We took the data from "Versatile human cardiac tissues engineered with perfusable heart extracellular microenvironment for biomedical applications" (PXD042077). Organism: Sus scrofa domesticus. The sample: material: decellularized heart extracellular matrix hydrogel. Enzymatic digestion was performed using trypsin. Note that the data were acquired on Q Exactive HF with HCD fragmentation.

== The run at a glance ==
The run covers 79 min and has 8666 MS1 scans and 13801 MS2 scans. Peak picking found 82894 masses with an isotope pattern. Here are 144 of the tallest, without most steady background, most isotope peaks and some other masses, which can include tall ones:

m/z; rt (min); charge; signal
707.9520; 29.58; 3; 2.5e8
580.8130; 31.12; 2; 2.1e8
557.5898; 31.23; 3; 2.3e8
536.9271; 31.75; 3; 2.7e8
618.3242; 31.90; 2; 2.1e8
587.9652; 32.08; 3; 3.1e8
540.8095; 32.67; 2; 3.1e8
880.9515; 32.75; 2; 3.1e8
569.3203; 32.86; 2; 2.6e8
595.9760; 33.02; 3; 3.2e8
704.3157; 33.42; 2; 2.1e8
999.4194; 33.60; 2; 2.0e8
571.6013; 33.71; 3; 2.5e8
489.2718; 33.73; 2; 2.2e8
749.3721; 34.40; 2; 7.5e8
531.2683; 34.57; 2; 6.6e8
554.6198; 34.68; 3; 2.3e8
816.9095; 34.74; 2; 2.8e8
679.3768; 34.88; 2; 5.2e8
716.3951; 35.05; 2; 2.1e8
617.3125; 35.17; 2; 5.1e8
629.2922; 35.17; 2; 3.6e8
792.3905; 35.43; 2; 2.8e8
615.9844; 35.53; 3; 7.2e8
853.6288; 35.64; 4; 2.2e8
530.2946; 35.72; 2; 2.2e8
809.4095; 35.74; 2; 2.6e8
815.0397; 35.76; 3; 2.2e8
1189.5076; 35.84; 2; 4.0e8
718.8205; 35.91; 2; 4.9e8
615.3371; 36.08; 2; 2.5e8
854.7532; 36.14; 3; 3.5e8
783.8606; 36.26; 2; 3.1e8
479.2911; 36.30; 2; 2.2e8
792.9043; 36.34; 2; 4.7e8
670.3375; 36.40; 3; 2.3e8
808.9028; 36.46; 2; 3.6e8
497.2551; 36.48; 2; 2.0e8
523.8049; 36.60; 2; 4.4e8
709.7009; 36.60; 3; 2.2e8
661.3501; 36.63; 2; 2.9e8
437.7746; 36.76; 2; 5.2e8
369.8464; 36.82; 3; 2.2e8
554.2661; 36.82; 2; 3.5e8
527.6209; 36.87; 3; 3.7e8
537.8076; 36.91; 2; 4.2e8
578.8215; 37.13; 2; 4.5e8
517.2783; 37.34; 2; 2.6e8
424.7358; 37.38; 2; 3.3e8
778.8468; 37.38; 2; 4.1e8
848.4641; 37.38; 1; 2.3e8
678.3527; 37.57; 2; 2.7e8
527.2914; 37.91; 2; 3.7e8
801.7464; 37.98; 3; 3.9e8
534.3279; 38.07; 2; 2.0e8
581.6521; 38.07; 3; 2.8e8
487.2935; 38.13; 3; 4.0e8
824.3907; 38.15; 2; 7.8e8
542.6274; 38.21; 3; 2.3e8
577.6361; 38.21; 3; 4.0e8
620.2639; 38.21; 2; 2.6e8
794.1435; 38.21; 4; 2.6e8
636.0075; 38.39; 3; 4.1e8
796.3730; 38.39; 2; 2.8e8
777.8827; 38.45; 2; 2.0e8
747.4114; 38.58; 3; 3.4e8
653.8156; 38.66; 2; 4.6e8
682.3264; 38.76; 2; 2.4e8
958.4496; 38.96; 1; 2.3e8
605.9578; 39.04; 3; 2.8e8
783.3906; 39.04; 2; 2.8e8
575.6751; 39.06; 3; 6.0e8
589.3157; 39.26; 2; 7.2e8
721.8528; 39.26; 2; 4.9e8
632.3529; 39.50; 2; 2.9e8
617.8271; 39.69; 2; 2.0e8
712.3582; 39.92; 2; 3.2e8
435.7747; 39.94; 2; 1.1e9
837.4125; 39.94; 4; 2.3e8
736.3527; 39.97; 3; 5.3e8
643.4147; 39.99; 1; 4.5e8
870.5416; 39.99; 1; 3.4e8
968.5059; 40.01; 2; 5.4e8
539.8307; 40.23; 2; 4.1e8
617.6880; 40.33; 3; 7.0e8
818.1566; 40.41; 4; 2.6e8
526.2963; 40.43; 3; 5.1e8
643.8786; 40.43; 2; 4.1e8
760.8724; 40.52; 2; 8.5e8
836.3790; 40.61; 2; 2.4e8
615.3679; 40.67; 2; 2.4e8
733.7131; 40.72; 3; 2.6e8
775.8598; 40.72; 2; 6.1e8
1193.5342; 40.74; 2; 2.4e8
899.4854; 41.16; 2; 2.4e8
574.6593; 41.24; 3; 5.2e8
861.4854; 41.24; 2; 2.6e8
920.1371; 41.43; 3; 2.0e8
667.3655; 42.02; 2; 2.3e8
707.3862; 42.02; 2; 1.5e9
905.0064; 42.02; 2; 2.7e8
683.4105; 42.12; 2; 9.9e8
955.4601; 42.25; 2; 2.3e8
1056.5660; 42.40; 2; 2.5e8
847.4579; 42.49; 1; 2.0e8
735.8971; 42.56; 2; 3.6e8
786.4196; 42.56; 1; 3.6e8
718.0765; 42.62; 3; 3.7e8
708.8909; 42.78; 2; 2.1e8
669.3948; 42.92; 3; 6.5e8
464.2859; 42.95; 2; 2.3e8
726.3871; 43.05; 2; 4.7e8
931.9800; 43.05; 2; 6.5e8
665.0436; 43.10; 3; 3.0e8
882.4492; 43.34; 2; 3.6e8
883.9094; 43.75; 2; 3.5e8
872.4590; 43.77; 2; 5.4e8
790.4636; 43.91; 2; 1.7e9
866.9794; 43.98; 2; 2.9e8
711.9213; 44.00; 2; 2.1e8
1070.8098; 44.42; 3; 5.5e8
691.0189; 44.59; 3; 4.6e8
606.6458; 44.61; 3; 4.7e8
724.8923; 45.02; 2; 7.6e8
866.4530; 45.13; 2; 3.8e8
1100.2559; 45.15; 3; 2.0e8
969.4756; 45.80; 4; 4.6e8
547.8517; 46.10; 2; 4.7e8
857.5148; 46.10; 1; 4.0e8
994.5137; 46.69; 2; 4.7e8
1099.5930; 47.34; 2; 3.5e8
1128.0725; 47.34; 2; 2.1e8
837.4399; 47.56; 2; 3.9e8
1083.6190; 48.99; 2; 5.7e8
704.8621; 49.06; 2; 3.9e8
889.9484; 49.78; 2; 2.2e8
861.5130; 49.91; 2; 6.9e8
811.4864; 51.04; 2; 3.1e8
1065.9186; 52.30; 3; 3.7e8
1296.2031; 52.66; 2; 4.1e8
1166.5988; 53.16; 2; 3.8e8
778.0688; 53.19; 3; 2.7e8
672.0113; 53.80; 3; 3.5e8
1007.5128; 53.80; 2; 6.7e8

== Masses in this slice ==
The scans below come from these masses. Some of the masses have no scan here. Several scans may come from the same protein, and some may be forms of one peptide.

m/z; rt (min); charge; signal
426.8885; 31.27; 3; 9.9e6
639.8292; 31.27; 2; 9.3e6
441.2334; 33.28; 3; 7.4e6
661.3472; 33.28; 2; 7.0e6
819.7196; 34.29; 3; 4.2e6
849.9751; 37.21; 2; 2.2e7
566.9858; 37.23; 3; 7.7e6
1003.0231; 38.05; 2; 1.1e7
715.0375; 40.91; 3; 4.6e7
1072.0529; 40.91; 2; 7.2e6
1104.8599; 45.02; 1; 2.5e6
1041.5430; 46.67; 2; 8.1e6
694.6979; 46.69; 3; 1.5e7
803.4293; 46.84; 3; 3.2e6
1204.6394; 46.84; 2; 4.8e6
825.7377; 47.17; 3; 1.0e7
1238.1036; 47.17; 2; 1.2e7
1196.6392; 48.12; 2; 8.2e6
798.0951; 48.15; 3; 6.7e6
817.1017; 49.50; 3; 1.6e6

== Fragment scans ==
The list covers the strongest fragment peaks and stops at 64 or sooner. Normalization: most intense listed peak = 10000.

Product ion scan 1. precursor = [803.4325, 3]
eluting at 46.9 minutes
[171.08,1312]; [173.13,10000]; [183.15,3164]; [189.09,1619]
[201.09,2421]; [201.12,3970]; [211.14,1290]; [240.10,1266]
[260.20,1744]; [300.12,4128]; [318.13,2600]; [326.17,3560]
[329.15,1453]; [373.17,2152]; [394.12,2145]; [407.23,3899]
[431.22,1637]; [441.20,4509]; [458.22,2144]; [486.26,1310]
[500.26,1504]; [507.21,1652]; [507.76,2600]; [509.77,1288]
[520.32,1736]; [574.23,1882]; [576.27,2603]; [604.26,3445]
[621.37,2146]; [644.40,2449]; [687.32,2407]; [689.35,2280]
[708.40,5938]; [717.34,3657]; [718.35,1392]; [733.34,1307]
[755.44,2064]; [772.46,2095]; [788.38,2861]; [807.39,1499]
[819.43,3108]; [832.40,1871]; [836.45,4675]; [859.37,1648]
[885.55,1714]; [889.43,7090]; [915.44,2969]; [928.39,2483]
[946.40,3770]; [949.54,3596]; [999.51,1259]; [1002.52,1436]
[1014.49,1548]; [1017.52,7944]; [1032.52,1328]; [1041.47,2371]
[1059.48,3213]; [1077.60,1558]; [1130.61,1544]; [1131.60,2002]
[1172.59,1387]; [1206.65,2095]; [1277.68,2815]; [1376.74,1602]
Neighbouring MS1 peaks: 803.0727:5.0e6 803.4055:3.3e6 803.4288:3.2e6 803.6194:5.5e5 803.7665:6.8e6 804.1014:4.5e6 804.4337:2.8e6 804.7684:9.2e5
Annotated peaks:
b2-18 171.08
b2 189.09
y2 260.20
b3-18 300.12
b3 318.13
int. AEQ 329.15
y3 407.23
b4 431.22
y4 520.32
y5 621.37
y6-64 644.40
y6 708.40
b7 733.34
y7-64 772.46
y7-17 819.43
b8 832.40
y7 836.45
b9-18 915.44
y8 949.54
b10 1032.52
y9 1077.60
b11 1131.60
y10 1206.65
y11 1277.68
y12 1376.74
Proposed sequence: TSELSSQVTVVAEQLQSTIM(ox)LK (confidence 90%)
Protein: Titin (A0A8D0P1X1)

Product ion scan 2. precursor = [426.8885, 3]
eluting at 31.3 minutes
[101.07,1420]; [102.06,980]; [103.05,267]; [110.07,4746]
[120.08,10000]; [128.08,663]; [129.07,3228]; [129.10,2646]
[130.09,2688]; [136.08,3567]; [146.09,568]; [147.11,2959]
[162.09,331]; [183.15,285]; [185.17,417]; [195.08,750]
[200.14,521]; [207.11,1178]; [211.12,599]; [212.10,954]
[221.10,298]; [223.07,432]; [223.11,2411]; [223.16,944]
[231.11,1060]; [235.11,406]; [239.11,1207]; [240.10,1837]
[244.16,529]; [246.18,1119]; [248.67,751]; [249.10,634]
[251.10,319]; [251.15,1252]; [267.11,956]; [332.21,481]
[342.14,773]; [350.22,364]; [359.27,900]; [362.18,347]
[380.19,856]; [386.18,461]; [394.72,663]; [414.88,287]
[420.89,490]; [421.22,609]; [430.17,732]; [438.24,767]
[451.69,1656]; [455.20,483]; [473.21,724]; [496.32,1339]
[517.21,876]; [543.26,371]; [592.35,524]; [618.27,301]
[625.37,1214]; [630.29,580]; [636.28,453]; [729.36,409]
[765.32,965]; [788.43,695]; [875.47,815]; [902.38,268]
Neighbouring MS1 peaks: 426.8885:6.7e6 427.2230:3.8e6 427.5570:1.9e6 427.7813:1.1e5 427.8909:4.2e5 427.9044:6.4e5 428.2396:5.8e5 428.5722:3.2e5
Annotated peaks:
a1 101.07
Imm-E 102.06
Imm-H 110.07
Imm-F 120.08
y1-18 129.10
y1-17 130.09
Imm-Y 136.08
y1 147.11
int. FS-28 207.11
int. SY-28 223.11
int. HI-28 223.16
int. FS 235.11
b2-18 239.11
b2-17 240.10
y2 246.18
y4^2 248.67
int. EH-18 249.10
int. SY 251.10
int. HI 251.15
int. EH 267.11
int. HIV 350.22
y3 359.27
int. EHI-18 362.18
int. EHI 380.19
b3-18 386.18
y6^2 394.72
prec-18^3 420.89
prec-18^3 iso1 421.22
int. YEH 430.17
y7^2 438.24
b7-18^2 451.69
b4-18 473.21
y4 496.32
int. SYEH 517.21
int. YEHI 543.26
y5 625.37
b5-18 636.28
b6-18 765.32
y6 788.43
y7 875.47
b7-18 902.38
Proposed sequence: QQFSYEHIVK (confidence 99%)
Protein: Titin (A0A8D0P1X1)

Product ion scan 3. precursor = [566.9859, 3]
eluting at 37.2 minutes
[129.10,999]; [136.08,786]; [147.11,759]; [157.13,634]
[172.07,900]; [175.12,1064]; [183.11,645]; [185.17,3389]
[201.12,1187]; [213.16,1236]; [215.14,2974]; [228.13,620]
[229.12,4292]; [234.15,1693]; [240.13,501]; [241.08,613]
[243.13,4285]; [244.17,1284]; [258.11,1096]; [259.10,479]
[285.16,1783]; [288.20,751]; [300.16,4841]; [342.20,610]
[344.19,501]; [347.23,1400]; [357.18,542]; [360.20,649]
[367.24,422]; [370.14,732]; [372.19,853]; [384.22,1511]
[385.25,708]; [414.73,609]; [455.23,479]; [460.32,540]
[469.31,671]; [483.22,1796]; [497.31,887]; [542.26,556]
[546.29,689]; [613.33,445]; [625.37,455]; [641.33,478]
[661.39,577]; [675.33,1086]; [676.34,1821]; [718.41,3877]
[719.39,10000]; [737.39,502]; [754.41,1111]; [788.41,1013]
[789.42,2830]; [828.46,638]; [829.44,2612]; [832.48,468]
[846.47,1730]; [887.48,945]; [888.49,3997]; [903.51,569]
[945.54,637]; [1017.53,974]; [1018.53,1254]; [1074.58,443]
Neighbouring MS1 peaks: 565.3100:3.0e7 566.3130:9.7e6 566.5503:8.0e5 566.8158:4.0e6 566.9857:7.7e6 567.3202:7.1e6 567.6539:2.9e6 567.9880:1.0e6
Annotated peaks:
y1-18 129.10
y1 147.11
a2 185.17
b2 213.16
y2 234.15
int. GSN 259.10
int. ING 285.16
y3 347.23
int. QEV 357.18
int. VQGS 372.19
b4 384.22
y8-18^2 414.73
y4 460.32
a5 469.31
b5 497.31
b6 625.37
y6 661.39
y7 718.41
b7-17 737.39
b7 754.41
y8-18 828.46
y8-17 829.44
y8 846.47
y9 945.54
y10 1074.58
Proposed sequence: VINGIQEVQGSNILSK (confidence 99%)
Protein: Titin (A0A8D0P1X1)

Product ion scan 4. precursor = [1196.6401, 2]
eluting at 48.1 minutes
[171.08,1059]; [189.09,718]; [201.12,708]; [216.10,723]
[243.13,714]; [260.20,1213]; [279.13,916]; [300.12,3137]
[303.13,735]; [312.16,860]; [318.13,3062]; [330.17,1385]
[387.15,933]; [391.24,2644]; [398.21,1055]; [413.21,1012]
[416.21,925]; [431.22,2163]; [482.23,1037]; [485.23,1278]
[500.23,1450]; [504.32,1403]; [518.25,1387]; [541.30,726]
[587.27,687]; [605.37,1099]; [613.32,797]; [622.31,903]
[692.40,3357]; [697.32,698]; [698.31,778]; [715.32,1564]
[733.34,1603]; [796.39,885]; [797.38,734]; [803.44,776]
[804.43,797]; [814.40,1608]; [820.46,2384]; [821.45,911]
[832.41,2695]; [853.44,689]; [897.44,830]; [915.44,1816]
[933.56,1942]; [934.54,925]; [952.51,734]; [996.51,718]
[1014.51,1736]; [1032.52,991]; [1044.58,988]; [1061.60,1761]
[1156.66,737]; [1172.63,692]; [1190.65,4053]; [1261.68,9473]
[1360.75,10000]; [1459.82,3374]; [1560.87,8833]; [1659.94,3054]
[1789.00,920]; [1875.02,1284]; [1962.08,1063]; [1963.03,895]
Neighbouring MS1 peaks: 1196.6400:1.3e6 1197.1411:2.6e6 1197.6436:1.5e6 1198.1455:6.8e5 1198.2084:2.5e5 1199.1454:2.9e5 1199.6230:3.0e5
Compared with scan 1, the neutral mass is about 16.01 Da lighter. Shared peaks include that scan's b2, b3, b4, b7, b8, b10 and y2. Shifted by that mass: scan 1's y5 to 605.37, y6 to 692.40, y7 to 820.46, y9 to 1061.60, y10 to 1190.65.
Annotated peaks:
b2-18 171.08
b2 189.09
int. LS 201.12
int. SQ 216.10
int. EL 243.13
y2 260.20
b3-18 300.12
int. SSQ 303.13
int. SEL-18 312.16
b3 318.13
int. SEL 330.17
y3 391.24
b4-18 413.21
int. LSSQ 416.21
b4 431.22
b5-18 500.23
y4 504.32
b5 518.25
b6-18 587.27
y5 605.37
y6 692.40
b7 733.34
y7-17 803.44
b8-18 814.40
y7 820.46
b8 832.41
b9-18 915.44
b10-18 1014.51
b10 1032.52
y9-17 1044.58
y9 1061.60
y10 1190.65
y11 1261.68
y12 1360.75
y13 1459.82
y14 1560.87
y15 1659.94
y17 1875.02
Proposed sequence: TSELSSQVTVVAEQLQSTIMLK (confidence 99%)
Protein: Titin (A0A8D0P1X1)

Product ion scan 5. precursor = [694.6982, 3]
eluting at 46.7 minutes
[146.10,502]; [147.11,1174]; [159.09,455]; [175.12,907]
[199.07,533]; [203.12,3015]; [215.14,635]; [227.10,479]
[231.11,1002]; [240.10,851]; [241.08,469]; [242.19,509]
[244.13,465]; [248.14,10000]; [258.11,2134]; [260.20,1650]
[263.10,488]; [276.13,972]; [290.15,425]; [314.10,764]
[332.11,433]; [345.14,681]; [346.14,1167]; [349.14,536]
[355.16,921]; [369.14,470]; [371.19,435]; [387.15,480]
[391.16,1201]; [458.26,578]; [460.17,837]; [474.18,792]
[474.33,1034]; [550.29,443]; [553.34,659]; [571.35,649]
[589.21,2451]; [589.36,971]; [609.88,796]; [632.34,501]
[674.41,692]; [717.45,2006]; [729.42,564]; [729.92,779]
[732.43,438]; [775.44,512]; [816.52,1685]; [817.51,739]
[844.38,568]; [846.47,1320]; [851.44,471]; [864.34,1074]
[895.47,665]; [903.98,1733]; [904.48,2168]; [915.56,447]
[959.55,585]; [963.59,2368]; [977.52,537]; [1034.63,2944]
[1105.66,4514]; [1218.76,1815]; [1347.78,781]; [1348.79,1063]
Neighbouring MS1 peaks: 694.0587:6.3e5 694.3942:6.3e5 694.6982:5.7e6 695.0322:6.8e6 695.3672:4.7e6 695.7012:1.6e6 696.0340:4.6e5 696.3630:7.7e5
Annotated peaks:
y1 147.11
int. TI 215.14
int. EQ-18 240.10
y2-18 242.19
int. KD 244.13
a2 248.14
int. EQ 258.11
y2 260.20
int. FD 263.10
b2 276.13
int. AAF 290.15
int. DSE-18 314.10
int. DSE 332.11
int. SEQ 345.14
int. EQE-18 369.14
int. QEI 371.19
int. EQE 387.15
b3 391.16
int. KDTI 458.26
int. DSEQ 460.17
int. SEQE 474.18
y4 474.33
y10^2 553.34
y5-18 571.35
y5 589.36
y11^2 609.88
y12^2 674.41
y6 717.45
y13-18^2 729.42
y13-17^2 729.92
y7 816.52
y15^2 846.47
b7 864.34
y16-17^2 895.47
y16^2 903.98
y16^2 iso1 904.48
y8 963.59
y17^2 977.52
y9 1034.63
y10 1105.66
y11 1218.76
y12 1347.78
y12 iso1 1348.79
Proposed sequence: (cam)-AFDSEQEIAAFVKDTILK (confidence 85%)
Protein: Titin (A0A8D0P1X1)

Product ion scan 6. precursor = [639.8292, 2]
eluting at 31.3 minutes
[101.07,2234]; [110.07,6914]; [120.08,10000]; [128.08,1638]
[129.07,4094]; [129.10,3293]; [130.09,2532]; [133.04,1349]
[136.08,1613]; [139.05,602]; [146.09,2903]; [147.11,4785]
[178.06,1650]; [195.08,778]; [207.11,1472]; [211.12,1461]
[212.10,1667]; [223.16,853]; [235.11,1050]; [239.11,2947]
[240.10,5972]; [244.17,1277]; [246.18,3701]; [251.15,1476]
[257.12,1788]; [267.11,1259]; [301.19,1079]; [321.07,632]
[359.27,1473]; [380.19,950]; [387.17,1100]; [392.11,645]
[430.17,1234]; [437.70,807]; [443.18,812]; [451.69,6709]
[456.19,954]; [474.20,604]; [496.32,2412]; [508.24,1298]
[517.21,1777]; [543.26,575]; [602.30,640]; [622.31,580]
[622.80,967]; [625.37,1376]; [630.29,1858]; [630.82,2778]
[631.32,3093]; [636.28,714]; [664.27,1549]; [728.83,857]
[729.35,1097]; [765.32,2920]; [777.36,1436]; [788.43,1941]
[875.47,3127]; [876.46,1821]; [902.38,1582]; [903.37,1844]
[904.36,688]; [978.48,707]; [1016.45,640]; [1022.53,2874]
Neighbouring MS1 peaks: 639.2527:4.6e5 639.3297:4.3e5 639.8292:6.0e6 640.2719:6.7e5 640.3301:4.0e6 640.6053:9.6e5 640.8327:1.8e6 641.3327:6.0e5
The same neutral mass as scan 2, at another charge and at about the same time. The peaks in common include scan 2's y1, y2, y3, y4, y5, y6 and y7.
Annotated peaks:
a1 101.07
Imm-H 110.07
Imm-F 120.08
y1-18 129.10
y1-17 130.09
Imm-Y 136.08
y1 147.11
int. FS-28 207.11
int. HI-28 223.16
int. FS 235.11
b2-18 239.11
b2-17 240.10
y2 246.18
int. HI 251.15
b2 257.12
int. EH 267.11
y3 359.27
int. EHI 380.19
b3-17 387.17
int. YEH 430.17
b7-18^2 451.69
b4-17 474.20
y4 496.32
b8-18^2 508.24
int. SYEH 517.21
y5 625.37
prec-18^2 630.82
prec-18^2 iso1 631.32
b5-18 636.28
b6-18 765.32
y6 788.43
y7 875.47
b7-18 902.38
b7-17 903.37
b8-17 1016.45
y8 1022.53
Proposed sequence: QQFSYEHIVK (confidence 99%)
Protein: Titin (A0A8D0P1X1)

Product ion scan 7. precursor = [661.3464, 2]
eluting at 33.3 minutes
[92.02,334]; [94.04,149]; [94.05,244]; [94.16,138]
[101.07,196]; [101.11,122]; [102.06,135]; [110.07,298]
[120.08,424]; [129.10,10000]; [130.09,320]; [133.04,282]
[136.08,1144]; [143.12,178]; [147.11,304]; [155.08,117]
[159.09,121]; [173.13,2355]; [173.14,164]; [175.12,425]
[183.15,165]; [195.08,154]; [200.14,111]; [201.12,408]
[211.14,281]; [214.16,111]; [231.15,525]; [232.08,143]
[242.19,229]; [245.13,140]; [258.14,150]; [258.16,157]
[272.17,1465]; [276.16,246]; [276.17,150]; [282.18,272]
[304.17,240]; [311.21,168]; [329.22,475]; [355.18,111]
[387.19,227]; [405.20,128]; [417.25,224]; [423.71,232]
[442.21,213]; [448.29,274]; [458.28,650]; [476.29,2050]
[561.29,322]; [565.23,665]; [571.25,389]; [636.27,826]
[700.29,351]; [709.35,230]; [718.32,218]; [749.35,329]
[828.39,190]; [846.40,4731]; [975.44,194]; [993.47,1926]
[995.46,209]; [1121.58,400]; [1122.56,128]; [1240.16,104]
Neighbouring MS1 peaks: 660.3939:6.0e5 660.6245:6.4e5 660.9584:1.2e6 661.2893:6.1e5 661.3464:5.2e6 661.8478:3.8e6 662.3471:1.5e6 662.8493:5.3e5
Annotated peaks:
Imm-K 101.11
Imm-E 102.06
Imm-F 120.08
y1-18 129.10
y1-17 130.09
Imm-C(cam) 133.04
y1 147.11
a2 173.13
int. PL-28 183.15
b2 201.12
int. PL 211.14
int. AC(cam) 232.08
int. LK 242.19
int. FP 245.13
y2-18 258.14
y2 276.16
int. PLA 282.18
b3-18 311.21
b3 329.22
y3-18 387.19
y3 405.20
y7^2 423.71
int. PLAC(cam) 442.21
a4 448.29
b4-18 458.28
b4 476.29
y9^2 561.29
y4 565.23
int. PLAC(cam)E 571.25
y5 636.27
int. PLAC(cam)EE 700.29
y6 749.35
y7-18 828.39
y7 846.40
y8 993.47
y9 1121.58
Proposed sequence: SLKFPLAC(cam)EEK (confidence 99%)
Protein: Titin (A0A8D0P1X1)

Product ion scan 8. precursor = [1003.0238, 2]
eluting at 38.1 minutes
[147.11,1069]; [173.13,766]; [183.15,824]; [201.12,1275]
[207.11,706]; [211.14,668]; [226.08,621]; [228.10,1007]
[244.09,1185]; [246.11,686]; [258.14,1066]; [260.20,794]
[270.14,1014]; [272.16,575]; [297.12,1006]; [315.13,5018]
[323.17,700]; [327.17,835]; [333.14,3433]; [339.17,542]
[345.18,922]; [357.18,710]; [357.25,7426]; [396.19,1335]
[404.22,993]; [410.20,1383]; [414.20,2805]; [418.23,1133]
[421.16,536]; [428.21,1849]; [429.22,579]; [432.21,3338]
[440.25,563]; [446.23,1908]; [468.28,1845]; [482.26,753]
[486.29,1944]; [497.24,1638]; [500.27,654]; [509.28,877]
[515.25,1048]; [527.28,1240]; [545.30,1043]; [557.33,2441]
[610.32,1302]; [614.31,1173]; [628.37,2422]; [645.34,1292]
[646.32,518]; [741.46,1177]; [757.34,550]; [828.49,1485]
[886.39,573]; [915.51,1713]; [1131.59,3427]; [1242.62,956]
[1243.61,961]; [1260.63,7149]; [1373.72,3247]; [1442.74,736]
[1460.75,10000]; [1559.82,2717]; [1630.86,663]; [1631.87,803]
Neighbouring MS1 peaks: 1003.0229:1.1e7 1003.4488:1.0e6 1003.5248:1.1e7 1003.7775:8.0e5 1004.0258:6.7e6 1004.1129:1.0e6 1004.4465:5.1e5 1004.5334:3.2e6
Annotated peaks:
y1 147.11
a2 173.13
int. PL-28 183.15
b2 201.12
int. PL 211.14
int. SSA-18 228.10
int. SSA 246.11
int. SAV 258.14
y2 260.20
b3-18 270.14
int. SLA 272.16
int. SSSA 333.14
int. SSAV 345.18
y3 357.25
a5 418.23
b5-18 428.21
b5 446.23
y4-18 468.28
y4 486.29
b6-18 527.28
b6 545.30
y5 557.33
b7-18 614.31
y6 628.37
y7 741.46
y8 828.49
y9 915.51
y11 1131.59
y12-18 1242.62
y12-17 1243.61
y12 1260.63
y13 1373.72
y14-18 1442.74
y14 1460.75
y15 1559.82
y16 1630.86
y16 iso1 1631.87
Proposed sequence: ISSSAVSIEESSSLAAEPLK (confidence 99%)
Protein: Titin (A0A8D0P1X1)

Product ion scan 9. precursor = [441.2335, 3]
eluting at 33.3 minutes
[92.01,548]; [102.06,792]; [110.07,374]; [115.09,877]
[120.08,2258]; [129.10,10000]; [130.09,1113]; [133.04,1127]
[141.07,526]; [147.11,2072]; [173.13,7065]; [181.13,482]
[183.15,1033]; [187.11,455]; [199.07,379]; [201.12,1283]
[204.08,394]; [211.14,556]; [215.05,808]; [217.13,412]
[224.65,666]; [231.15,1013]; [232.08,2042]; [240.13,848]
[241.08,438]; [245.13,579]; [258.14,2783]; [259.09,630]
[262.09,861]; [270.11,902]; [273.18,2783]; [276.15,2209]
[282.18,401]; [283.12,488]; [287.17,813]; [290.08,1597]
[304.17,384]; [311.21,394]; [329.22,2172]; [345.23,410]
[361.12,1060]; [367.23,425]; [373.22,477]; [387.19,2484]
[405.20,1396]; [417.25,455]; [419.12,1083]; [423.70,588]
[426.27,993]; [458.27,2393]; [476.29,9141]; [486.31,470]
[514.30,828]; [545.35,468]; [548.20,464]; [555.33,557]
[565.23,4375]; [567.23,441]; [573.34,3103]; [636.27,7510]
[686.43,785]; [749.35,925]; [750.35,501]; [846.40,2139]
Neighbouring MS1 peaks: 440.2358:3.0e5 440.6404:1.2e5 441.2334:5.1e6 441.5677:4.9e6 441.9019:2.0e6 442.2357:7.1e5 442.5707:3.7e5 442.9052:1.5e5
Same neutral mass as scan 7, at another charge and at about the same time. Recurring here: that scan's y1, y2, y3, y4, y5, y6, y7 and y7^2.
Annotated peaks:
Imm-E 102.06
Imm-F 120.08
y1-18 129.10
y1-17 130.09
Imm-C(cam) 133.04
y1 147.11
a2 173.13
int. PL-28 183.15
b2 201.12
int. AC(cam)-28 204.08
int. PL 211.14
int. FP-28 217.13
int. AC(cam) 232.08
int. EE-18 241.08
int. FP 245.13
y2-18 258.14
int. EE 259.09
int. C(cam)E-28 262.09
y2 276.15
int. PLA 282.18
y4^2 283.12
b5^2 287.17
int. C(cam)E 290.08
b3-18 311.21
b3 329.22
int. AC(cam)E 361.12
int. KFP 373.22
y3-18 387.19
y3 405.20
int. C(cam)EE 419.12
y7^2 423.70
b4-18 458.27
b4 476.29
int. LKFP 486.31
a5 545.35
y4-17 548.20
b5-18 555.33
y4 565.23
b5 573.34
y5 636.27
b6 686.43
y6 749.35
y7 846.40
Proposed sequence: SLKFPLAC(cam)EEK (confidence 99%)
Protein: Titin (A0A8D0P1X1)

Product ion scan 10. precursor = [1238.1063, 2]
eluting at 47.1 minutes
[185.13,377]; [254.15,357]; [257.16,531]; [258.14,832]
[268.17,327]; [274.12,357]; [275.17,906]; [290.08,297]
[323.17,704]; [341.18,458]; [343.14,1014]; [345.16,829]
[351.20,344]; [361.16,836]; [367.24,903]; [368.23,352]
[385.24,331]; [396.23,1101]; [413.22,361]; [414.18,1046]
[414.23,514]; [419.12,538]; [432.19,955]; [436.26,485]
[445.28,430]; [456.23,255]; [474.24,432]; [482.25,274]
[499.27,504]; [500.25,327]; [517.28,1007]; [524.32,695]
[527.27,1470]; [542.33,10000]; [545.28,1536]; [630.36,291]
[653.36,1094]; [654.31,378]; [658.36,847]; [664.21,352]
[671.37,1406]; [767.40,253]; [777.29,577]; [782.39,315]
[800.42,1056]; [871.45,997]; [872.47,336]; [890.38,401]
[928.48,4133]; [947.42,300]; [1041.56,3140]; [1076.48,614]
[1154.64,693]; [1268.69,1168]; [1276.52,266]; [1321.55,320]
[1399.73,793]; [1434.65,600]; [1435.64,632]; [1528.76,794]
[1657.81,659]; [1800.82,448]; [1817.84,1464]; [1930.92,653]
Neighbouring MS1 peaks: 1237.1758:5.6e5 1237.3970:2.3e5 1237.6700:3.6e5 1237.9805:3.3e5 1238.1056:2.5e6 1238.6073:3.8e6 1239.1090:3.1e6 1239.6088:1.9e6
Annotated peaks:
b2 185.13
y2-18 257.16
y2-17 258.14
int. PGI 268.17
int. LC(cam) 274.12
y2 275.17
int. C(cam)E 290.08
int. LC(cam)S-18 343.14
b3 345.16
int. LC(cam)S 361.16
int. PGIQ 396.23
b4-18 414.18
int. C(cam)EE 419.12
b4 432.19
y4 445.28
int. LC(cam)SL 474.24
a5 517.28
b5-18 527.27
y5 542.33
b5 545.28
a6 630.36
y6-18 653.36
b6 658.36
y6 671.37
y7 800.42
y8 871.45
y9 928.48
y10 1041.56
b9 1076.48
y11 1154.64
y12 1268.69
b11 1321.55
y13 1399.73
b12 1434.65
y14 1528.76
y15 1657.81
y16-17 1800.82
y16 1817.84
y17 1930.92
Proposed sequence: ALC(cam)SLIC(cam)EEMNILGAEEPGIQK (confidence 99%)
Protein: Titin (A0A8D0P1X1)

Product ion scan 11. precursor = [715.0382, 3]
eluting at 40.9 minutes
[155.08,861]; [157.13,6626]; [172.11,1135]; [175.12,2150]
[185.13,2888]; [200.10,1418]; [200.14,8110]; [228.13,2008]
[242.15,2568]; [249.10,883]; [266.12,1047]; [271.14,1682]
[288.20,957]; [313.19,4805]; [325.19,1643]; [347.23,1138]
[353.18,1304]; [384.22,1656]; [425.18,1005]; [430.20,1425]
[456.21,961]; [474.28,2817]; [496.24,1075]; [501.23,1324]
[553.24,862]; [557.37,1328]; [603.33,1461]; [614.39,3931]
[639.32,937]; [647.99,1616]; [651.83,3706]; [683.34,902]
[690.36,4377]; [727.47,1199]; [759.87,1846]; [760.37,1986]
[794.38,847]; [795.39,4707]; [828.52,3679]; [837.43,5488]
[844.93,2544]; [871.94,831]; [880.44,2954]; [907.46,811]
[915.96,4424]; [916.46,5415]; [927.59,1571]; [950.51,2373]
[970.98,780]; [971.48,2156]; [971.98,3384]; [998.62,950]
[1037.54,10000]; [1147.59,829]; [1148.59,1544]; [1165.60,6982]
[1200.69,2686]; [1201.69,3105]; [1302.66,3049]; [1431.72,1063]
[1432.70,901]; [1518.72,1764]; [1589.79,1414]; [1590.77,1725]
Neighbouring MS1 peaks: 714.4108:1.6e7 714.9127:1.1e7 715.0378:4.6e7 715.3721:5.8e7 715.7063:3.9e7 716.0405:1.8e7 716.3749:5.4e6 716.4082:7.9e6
Annotated peaks:
a2 157.13
int. QA-28 172.11
y1 175.12
b2 185.13
int. QA 200.10
int. LQ 242.15
int. HQ 266.12
int. QAA 271.14
y2 288.20
b3 313.19
b4 384.22
int. ASEH 425.18
y3 474.28
y4 603.33
y10^2 651.83
y5 690.36
y12^2 759.87
y12^2 iso1 760.37
y13^2 795.39
y6 837.43
y14^2 844.93
y15^2 880.44
y16^2 915.96
y16^2 iso1 916.46
y7 950.51
y17-18^2 970.98
y17-17^2 971.48
y17-17^2 iso1 971.98
y8 1037.54
y9-18 1147.59
y9 1165.60
y10 1302.66
y12 1518.72
Proposed sequence: ALQAAVASEHQSLFSEWLR (confidence 99%)
Protein: Titin (A0A8D0P1X1)

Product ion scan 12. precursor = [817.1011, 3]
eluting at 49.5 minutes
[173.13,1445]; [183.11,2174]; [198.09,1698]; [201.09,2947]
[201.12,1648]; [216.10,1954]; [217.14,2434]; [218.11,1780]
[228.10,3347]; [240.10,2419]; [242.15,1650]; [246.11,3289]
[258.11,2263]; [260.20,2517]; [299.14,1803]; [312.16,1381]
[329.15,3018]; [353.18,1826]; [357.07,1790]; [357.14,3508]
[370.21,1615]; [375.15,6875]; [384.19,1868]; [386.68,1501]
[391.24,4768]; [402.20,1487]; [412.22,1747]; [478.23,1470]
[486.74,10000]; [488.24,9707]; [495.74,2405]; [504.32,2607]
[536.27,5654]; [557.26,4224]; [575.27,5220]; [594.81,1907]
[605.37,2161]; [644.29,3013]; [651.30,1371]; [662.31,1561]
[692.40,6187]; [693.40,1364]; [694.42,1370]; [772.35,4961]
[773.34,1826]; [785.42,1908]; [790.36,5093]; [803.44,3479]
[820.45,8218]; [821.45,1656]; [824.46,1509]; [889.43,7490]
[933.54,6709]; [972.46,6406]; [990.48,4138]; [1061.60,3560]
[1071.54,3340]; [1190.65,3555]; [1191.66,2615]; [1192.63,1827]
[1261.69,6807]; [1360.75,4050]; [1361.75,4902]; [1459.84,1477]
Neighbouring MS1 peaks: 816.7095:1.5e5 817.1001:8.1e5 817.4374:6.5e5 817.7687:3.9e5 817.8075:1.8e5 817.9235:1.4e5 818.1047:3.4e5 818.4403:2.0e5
Relative to scan 4, the neutral mass is about 57.02 Da heavier. Shared peaks include that scan's y5, y6, y7, y9, y10, y11, y12 and y13. Moved by the same mass: that scan's b2 to 246.11, b3 to 375.15, b4 to 488.24, b5 to 575.27, b7 to 790.36.
Annotated peaks:
int. LS-28 173.13
int. LS-18 183.11
int. SQ-18 198.09
int. AE 201.09
int. LS 201.12
int. SQ 216.10
a2 218.11
b2-18 228.10
int. EQ-18 240.10
int. QL 242.15
b2 246.11
int. EQ 258.11
y2 260.20
int. AEQ 329.15
b3-18 357.14
int. QLQ 370.21
b3 375.15
y3 391.24
int. SSQV 402.20
b4 488.24
y4 504.32
b5-18 557.26
b5 575.27
y5 605.37
b6-18 644.29
b6 662.31
y6 692.40
b7-18 772.35
b7-17 773.34
b7 790.36
y7-17 803.44
y7 820.45
b8 889.43
y8 933.54
b9-18 972.46
b9 990.48
y9 1061.60
b10-18 1071.54
y10 1190.65
y11 1261.69
y12 1360.75
y12 iso1 1361.75
y13 1459.84
Proposed sequence: (cam)-TSELSSQVTVVAEQLQSTIMLK (confidence 70%)
Protein: Titin (A0A8D0P1X1), if the peptide is right

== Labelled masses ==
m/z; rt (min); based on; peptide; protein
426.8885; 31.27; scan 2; QQFSYEHIVK; Titin (A0A8D0P1X1)
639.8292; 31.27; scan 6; QQFSYEHIVK; Titin (A0A8D0P1X1)
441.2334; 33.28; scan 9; SLKFPLAC(cam)EEK; Titin (A0A8D0P1X1)
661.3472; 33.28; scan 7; SLKFPLAC(cam)EEK; Titin (A0A8D0P1X1)
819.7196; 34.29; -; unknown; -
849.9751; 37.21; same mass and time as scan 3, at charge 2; VINGIQEVQGSNILSK; Titin (A0A8D0P1X1)
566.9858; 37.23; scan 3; VINGIQEVQGSNILSK; Titin (A0A8D0P1X1)
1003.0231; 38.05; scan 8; ISSSAVSIEESSSLAAEPLK; Titin (A0A8D0P1X1)
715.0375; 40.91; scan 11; ALQAAVASEHQSLFSEWLR; Titin (A0A8D0P1X1)
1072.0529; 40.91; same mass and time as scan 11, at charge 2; ALQAAVASEHQSLFSEWLR; Titin (A0A8D0P1X1)
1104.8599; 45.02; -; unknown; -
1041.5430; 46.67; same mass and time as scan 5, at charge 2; (cam)-AFDSEQEIAAFVKDTILK; Titin (A0A8D0P1X1)
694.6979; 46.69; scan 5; (cam)-AFDSEQEIAAFVKDTILK; Titin (A0A8D0P1X1)
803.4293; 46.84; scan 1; TSELSSQVTVVAEQLQSTIM(ox)LK; Titin (A0A8D0P1X1)
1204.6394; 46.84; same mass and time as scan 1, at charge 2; TSELSSQVTVVAEQLQSTIM(ox)LK; Titin (A0A8D0P1X1)
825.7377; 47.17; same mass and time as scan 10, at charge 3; ALC(cam)SLIC(cam)EEMNILGAEEPGIQK; Titin (A0A8D0P1X1)
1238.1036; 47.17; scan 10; ALC(cam)SLIC(cam)EEMNILGAEEPGIQK; Titin (A0A8D0P1X1)
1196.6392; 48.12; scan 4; TSELSSQVTVVAEQLQSTIMLK; Titin (A0A8D0P1X1)
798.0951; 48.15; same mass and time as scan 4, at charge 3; TSELSSQVTVVAEQLQSTIMLK; Titin (A0A8D0P1X1)
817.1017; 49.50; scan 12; (cam)-TSELSSQVTVVAEQLQSTIMLK (uncertain); Titin (A0A8D0P1X1), if the peptide is right

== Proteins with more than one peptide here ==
- Scans 1, 2, 3, 4, 5, 6, 7, 8, 9, 10 and 11: 8 peptides of Titin (A0A8D0P1X1). These scans cover residues 3818-3835, 3844-3875, 3940-3959, 4077-4087, 4114-4129, 4151-4169 and 4225-4246 of its 27034 residues. Scan 12 may belong here too.